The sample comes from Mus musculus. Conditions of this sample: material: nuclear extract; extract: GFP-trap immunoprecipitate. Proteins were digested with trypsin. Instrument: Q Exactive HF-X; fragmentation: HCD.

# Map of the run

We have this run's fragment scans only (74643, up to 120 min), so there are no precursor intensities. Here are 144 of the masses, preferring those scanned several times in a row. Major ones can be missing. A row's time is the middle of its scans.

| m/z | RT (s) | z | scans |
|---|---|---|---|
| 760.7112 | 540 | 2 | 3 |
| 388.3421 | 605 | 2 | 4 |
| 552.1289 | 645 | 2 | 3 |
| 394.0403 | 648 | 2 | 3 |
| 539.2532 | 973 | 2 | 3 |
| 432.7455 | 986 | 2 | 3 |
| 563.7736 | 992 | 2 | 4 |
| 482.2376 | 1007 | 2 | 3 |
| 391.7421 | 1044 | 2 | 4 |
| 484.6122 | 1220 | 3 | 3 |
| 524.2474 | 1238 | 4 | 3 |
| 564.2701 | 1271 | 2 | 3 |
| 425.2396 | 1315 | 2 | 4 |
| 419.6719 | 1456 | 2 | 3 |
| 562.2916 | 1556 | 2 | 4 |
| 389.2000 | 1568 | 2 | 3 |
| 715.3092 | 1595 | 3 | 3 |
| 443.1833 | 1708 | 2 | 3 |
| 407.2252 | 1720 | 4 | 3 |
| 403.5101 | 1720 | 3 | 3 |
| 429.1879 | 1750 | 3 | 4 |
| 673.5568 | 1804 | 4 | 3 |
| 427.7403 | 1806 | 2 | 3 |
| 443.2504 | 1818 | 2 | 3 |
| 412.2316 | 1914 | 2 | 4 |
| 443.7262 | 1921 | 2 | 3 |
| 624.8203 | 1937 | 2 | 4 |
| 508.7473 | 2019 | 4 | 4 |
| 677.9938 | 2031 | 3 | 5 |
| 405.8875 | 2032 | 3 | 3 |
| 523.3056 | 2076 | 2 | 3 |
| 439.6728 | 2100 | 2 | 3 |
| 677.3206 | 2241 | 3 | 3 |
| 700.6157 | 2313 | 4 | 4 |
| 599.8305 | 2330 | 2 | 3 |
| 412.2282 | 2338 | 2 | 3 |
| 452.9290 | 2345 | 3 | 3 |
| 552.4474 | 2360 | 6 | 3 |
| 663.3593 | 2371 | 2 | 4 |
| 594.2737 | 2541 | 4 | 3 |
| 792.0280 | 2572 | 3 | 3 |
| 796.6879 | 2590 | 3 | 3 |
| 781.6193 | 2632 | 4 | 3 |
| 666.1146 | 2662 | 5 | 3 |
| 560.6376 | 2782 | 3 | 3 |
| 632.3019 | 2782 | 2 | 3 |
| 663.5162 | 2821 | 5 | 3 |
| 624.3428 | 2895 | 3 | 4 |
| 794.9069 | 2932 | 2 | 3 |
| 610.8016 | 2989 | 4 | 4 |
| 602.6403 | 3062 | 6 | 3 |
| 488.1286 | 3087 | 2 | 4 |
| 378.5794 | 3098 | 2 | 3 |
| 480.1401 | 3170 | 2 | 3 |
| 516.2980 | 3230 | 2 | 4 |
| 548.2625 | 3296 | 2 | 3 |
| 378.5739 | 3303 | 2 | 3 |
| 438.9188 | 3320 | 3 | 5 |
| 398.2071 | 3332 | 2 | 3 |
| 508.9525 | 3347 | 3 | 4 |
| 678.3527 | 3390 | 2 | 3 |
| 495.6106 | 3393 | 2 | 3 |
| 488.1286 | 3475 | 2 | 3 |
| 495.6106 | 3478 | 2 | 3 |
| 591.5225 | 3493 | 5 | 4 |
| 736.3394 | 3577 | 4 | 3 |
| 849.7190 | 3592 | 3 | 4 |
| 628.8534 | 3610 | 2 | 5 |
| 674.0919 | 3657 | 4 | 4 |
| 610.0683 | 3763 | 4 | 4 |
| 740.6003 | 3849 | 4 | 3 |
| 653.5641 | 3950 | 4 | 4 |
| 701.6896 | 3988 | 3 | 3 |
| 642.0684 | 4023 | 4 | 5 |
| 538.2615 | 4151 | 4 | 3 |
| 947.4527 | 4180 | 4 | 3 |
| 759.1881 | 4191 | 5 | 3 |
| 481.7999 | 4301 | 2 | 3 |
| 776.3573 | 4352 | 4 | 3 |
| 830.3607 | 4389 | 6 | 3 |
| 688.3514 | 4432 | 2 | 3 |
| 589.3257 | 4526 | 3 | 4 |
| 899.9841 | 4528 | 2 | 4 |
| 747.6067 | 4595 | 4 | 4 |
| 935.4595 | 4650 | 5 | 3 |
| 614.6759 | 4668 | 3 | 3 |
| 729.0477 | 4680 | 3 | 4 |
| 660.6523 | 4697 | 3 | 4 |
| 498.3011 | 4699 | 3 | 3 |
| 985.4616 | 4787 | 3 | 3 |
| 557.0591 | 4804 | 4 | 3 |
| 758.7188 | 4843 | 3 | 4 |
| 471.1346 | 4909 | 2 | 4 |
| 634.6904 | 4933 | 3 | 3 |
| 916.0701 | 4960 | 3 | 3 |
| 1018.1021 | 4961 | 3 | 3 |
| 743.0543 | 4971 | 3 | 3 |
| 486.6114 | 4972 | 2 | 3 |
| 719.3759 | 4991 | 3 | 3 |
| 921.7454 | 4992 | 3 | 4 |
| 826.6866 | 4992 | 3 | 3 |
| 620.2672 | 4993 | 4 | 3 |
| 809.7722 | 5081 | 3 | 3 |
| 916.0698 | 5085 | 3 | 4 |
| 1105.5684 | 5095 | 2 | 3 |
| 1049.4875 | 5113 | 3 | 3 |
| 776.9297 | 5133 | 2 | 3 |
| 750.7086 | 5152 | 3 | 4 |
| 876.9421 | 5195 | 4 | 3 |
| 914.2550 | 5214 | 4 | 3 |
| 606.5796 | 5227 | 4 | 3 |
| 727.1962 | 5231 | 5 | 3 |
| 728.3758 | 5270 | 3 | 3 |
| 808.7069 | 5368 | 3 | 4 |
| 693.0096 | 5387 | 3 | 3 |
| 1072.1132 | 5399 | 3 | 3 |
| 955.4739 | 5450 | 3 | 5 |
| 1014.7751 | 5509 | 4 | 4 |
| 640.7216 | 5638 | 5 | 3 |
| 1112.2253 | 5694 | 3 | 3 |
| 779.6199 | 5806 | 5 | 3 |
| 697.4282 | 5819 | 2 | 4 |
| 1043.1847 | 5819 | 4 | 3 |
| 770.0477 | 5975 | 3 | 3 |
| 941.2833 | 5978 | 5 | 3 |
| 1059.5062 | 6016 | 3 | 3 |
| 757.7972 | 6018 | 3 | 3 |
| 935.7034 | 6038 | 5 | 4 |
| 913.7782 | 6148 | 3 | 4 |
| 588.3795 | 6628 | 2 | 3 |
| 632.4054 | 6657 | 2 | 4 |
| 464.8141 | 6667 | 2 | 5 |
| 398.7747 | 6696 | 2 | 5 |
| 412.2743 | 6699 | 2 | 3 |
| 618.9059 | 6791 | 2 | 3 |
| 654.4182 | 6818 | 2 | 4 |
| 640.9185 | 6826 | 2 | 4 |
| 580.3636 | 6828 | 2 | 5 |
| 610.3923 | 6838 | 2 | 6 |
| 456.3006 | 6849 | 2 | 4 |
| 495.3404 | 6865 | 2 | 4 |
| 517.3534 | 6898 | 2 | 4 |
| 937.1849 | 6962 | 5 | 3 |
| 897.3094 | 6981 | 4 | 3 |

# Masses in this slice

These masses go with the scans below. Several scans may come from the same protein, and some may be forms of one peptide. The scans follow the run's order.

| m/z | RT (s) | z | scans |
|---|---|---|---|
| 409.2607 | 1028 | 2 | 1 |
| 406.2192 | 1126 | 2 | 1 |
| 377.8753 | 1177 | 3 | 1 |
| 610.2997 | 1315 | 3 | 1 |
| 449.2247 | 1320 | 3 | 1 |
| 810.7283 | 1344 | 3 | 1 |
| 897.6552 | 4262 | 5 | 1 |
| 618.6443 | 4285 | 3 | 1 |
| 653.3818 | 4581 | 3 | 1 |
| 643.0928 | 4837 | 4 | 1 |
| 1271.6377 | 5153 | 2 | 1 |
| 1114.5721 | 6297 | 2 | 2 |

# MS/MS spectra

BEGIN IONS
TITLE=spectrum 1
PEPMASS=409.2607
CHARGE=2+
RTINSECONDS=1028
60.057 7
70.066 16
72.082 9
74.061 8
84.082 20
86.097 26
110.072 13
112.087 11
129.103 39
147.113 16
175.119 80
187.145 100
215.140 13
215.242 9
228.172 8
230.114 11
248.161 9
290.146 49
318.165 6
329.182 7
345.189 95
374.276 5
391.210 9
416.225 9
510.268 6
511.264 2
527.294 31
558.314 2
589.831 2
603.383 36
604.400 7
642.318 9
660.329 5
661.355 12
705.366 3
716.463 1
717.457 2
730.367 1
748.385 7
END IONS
Best candidate: TITQVKK (85%)
Peak annotations: 147.113: y1+; 374.276: y3+; 603.383: y5+; 716.463: y6+; 215.140: b2+; 129.103: y1-H2O+; 74.061: a1+; 187.145: a2+; 329.182: int. TQV; 72.082: Imm-V; 84.082: Imm-K-NH3; 86.097: Imm-L/I

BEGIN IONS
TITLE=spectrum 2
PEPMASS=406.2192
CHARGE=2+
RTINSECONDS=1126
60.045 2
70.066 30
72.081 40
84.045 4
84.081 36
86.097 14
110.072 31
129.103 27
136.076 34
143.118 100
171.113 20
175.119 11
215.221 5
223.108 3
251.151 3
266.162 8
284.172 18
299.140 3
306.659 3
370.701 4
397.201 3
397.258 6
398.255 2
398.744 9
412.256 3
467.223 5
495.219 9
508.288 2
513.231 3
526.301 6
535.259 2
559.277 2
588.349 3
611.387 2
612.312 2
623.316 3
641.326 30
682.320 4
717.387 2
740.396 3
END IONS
Best candidate: AVDELHK (99%)
Peak annotations: 284.172: y2+; 397.258: y3+; 526.301: y4+; 641.326: y5+; 740.396: y6+; 370.701: y6++; 171.113: b2+; 129.103: y1-H2O+; 266.162: y2-H2O+; 508.288: y4-H2O+; 623.316: y5-H2O+; 143.118: a2+; 251.151: int. LH; 495.219: int. DELH; 72.081: Imm-V; 84.045: Imm-E-H2O; 84.081: Imm-K-NH3; 86.097: Imm-L/I; 110.072: Imm-H

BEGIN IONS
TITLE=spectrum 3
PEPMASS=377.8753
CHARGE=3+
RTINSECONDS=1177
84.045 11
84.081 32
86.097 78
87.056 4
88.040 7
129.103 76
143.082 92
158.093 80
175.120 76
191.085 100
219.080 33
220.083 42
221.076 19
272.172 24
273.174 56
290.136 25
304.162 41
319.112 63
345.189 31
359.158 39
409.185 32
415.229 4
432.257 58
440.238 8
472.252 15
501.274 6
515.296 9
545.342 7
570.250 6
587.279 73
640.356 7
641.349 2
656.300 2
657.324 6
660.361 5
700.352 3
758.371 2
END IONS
Best candidate: RSVEDLKER (99%)
Peak annotations: 175.120: y1+; 304.162: y2+; 432.257: y3+; 545.342: y4+; 273.174: y4++; 472.252: b4+; 587.279: b5+; 158.093: y1-NH3+; 415.229: y3-NH3+; 570.250: b5-NH3+; 84.045: Imm-E-H2O; 84.081: Imm-K-NH3; 86.097: Imm-L/I; 88.040: Imm-D

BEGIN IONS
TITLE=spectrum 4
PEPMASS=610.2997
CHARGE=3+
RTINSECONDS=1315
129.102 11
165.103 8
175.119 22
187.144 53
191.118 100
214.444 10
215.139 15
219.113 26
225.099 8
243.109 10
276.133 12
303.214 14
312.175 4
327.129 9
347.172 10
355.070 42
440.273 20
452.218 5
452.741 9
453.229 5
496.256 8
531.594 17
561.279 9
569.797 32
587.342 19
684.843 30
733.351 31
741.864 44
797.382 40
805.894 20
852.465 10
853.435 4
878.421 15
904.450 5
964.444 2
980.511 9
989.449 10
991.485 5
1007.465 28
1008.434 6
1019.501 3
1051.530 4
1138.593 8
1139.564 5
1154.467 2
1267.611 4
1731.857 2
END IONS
Best candidate: AFQNTESAQQHFHRK (99%)
Peak annotations: 303.214: y2+; 440.273: y3+; 587.342: y4+; 852.465: y6+; 980.511: y7+; 1138.593: y9+; 569.797: y9++; 684.843: y11++; 741.864: y12++; 805.894: y13++; 219.113: b2+; 347.172: b3+; 129.102: y1-H2O+; 561.279: y9-NH3++; 733.351: y12-NH3++; 797.382: y13-NH3++; 191.118: a2+; 243.109: int. QN; 276.133: int. FQ

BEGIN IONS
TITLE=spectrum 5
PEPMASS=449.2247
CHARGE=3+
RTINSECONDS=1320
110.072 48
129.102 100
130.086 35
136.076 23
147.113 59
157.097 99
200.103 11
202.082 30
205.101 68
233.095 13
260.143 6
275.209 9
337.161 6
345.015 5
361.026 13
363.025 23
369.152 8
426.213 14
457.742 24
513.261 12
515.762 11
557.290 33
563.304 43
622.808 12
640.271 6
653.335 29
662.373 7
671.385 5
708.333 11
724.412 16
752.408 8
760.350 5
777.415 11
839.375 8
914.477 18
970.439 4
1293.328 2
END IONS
Best candidate: TMAQHEELMKK (99%)
Peak annotations: 147.113: y1+; 275.209: y2+; 777.415: y6+; 914.477: y7+; 457.742: y7++; 557.290: y9++; 622.808: y10++; 233.095: b2+; 129.102: y1-H2O+; 130.086: y1-NH3+; 513.261: y8-NH3++; 205.101: a2+; 200.103: int. AQ; 260.143: int. MK; 337.161: int. AQH; 110.072: Imm-H

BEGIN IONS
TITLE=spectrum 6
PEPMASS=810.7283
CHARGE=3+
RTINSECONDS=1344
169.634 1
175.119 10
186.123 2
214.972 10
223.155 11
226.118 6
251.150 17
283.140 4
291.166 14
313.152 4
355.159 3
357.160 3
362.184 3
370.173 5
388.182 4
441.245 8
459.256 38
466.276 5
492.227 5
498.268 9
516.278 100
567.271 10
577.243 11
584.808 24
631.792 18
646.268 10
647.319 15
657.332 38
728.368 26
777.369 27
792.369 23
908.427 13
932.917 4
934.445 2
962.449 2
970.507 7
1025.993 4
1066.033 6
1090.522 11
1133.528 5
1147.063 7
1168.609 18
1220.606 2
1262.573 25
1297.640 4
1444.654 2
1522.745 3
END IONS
Best candidate: HLEQRDEPQEPTNKAPEQQR (99%)
Peak annotations: 175.119: y1+; 657.332: y5+; 728.368: y6+; 970.507: y8+; 1168.609: y10+; 584.808: y10++; 1297.640: y11+; 1522.745: y13+; 1025.993: y17++; 1090.522: y18++; 1147.063: y19++; 251.150: b2+; 908.427: b7+; 1133.528: b9+; 567.271: b9++; 1262.573: b10+; 631.792: b10++; 362.184: b3-H2O+; 647.319: b5-NH3+; 223.155: a2+; 226.118: int. PQ; 313.152: int. PTN; 355.159: int. EPQ; 441.245: int. PTNK

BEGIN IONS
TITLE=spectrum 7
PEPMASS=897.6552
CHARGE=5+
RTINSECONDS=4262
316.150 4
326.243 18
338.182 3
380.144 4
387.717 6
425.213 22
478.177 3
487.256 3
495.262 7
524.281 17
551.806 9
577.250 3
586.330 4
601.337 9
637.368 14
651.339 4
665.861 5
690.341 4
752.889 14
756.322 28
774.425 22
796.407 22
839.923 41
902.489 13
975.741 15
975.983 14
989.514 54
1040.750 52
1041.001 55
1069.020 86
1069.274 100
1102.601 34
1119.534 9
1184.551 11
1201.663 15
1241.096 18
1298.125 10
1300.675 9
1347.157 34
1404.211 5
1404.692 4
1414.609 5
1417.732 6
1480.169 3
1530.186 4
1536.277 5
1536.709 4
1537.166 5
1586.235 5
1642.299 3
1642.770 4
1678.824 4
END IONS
Best candidate: VLLMELEEARGNHVIRDEEVSSADISSSSEVISQHLVSYR (90%)
Peak annotations: 338.182: y2+; 425.213: y3+; 524.281: y4+; 637.368: y5+; 774.425: y6+; 387.717: y6++; 902.489: y7+; 989.514: y8+; 495.262: y8++; 1102.601: y9+; 551.806: y9++; 1201.663: y10+; 601.337: y10++; 665.861: y11++; 1417.732: y12+; 752.889: y13++; 1678.824: y15+; 839.923: y15++; 326.243: b3+; 586.330: b5+; 796.407: b14++; 1347.157: b24++; 1642.299: b30++; 316.150: int. EVS; 487.256: int. LLME

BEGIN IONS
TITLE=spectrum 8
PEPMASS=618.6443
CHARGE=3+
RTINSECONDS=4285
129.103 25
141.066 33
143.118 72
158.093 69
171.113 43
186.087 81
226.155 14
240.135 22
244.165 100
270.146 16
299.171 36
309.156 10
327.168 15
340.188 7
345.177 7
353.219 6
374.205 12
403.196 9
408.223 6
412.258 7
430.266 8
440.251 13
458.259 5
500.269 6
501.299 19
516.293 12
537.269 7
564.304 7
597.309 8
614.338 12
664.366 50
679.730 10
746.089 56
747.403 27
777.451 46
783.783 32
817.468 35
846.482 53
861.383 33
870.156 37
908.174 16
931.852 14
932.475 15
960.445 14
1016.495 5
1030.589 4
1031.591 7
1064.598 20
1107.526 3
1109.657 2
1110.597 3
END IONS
Best candidate: NRFDGDVGVFPLEFNK (90%)
Peak annotations: 408.223: y3+; 537.269: y4+; 747.403: y6+; 374.205: y6++; 861.383: b8+; 960.445: b9+; 1107.526: b10+; 129.103: y1-H2O+
Looks chimeric with: GLSSLLYGSIPK (2+), giving 171.113: b2+; 244.165: y2+; 345.177: b4+; 458.259: b5+; 501.299: y5+; 664.366: y6+; 777.451: y7+; 1064.598: y10+

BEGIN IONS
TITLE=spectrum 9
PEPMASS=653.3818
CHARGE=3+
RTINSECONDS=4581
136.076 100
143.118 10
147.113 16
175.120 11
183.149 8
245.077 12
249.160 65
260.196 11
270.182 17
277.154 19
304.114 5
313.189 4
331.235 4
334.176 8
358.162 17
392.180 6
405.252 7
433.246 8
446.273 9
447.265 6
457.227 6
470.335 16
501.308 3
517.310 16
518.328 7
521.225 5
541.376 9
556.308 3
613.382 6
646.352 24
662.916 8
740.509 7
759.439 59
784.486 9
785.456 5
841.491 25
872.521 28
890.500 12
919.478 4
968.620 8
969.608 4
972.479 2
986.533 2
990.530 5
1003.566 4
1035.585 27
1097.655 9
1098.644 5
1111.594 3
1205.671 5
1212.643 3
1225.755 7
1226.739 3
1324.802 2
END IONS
Best candidate: YLDEIVKEVEAKAPILK (99%)
Peak annotations: 147.113: y1+; 260.196: y2+; 470.335: y4+; 541.376: y5+; 740.509: y7+; 968.620: y9+; 1097.655: y10+; 1225.755: y11+; 613.382: y11++; 1324.802: y12+; 662.916: y12++; 841.491: y15++; 277.154: b2+; 392.180: b3+; 521.225: b4+; 990.530: b8+; 249.160: a2+; 245.077: int. DE; 358.162: int. LDE; 457.227: int. DEIV; 136.076: Imm-Y
Looks chimeric with: VGIYILEAGLTR (2+), giving 175.120: y1+; 270.182: b3+; 433.246: b4+; 446.273: y4+; 517.310: y5+; 646.352: y6+; 759.439: y7+; 872.521: y8+; 1035.585: y9+

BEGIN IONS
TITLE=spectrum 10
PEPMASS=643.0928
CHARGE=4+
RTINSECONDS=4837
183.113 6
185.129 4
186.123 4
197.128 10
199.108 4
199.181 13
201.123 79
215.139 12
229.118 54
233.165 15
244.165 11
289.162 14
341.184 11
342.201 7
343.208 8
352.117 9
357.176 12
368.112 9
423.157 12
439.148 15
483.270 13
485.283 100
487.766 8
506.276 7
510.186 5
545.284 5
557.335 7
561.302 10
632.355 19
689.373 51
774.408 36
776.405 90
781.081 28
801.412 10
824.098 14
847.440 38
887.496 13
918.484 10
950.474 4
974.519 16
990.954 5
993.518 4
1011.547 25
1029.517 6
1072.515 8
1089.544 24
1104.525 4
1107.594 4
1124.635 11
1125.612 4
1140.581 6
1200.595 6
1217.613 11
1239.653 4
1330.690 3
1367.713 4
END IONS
Best candidate: VELLERELQELQDSLNVEREK (99%)
Peak annotations: 561.302: y4+; 774.408: y6+; 887.496: y7+; 974.519: y8+; 487.766: y8++; 1089.544: y9+; 545.284: y9++; 1217.613: y10+; 1330.690: y11+; 993.518: y16++; 781.081: y19+++; 824.098: y20+++; 229.118: b2+; 342.201: b3+; 1239.653: b10+; 1072.515: y9-NH3+; 1200.595: y10-NH3+; 483.270: b8-NH3++; 201.123: a2+; 357.176: int. LQD

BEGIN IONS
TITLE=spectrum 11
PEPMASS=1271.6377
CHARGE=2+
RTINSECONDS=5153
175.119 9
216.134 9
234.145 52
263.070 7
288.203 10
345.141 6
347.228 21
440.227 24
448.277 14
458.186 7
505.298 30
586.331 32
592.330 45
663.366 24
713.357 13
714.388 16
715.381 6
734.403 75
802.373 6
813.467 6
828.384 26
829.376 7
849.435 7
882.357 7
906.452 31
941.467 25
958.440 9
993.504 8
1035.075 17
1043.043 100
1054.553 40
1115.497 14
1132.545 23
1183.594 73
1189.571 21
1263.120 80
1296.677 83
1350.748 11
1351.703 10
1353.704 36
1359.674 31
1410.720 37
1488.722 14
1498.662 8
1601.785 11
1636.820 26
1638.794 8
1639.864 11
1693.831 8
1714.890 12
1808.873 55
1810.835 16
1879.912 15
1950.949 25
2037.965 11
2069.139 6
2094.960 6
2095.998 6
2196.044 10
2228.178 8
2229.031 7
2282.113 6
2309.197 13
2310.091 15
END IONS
Best candidate: [Acetyl]-ATGADVRDILELGGPEGDAASGTISK (99%)
Peak annotations: 234.145: y2+; 347.228: y3+; 448.277: y4+; 505.298: y5+; 592.330: y6+; 663.366: y7+; 734.403: y8+; 849.435: y9+; 906.452: y10+; 1132.545: y12+; 1189.571: y13+; 1359.674: y15+; 1488.722: y16+; 1601.785: y17+; 1714.890: y18+; 993.504: y20++; 1043.043: y21++; 458.186: b5+; 713.357: b7+; 828.384: b8+; 941.467: b9+; 1054.553: b10+; 1183.594: b11+; 1296.677: b12+; 1353.704: b13+; 1410.720: b14+; 1636.820: b16+; 1693.831: b17+; 1808.873: b18+; 1879.912: b19+; 1950.949: b20+; 2037.965: b21+; 2196.044: b23+; 216.134: y2-H2O+; 1263.120: parent-NH3++; 345.141: int. TGAD

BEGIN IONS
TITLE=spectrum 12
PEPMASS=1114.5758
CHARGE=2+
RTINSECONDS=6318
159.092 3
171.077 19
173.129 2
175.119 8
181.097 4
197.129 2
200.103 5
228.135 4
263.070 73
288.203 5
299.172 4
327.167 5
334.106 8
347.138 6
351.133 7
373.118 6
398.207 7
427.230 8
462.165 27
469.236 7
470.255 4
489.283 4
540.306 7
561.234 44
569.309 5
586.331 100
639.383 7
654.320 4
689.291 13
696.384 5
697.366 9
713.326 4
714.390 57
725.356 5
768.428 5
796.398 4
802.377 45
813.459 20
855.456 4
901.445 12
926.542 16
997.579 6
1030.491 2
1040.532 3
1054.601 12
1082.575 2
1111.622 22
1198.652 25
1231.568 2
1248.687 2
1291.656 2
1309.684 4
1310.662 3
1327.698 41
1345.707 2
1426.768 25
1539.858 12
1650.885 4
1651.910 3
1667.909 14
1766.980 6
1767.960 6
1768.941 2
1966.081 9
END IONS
Best candidate: unknown

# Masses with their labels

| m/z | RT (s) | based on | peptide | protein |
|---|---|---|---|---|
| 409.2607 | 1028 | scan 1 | TITQVKK | Tpr |
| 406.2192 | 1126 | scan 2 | AVDELHK | Tpr |
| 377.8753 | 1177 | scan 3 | RSVEDLKER | Dmap1 |
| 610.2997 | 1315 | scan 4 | AFQNTESAQQHFHRK | Znf451 |
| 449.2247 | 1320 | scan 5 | TMAQHEELMKK | Tpr |
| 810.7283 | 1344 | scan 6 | HLEQRDEPQEPTNKAPEQQR | Tpr |
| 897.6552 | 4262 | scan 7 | VLLMELEEARGNHVIRDEEVSSADISSSSEVISQHLVSYR | Tpr |
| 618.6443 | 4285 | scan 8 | NRFDGDVGVFPLEFNK | Twnk |
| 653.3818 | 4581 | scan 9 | YLDEIVKEVEAKAPILK | Tpr |
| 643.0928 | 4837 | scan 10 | VELLERELQELQDSLNVEREK | Tpr |
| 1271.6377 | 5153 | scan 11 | [Acetyl]-ATGADVRDILELGGPEGDAASGTISK | Dmap1 |
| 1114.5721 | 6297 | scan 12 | unassigned | - |

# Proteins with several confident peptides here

- Scans 1, 2, 5, 6, 7, 9 and 10: 7 peptides of Nucleoprotein TPR (Tpr, F6ZDS4). These scans cover residues 380-386, 496-512, 576-615, 1302-1322, 1329-1339, 1504-1510 and 1694-1713 of its 2431 residues.
- Scans 3 and 11: 2 peptides of DNA methyltransferase 1-associated protein 1 (Dmap1, Q9JI44). These scans cover residues 2-27 and 186-194 of its 468 residues.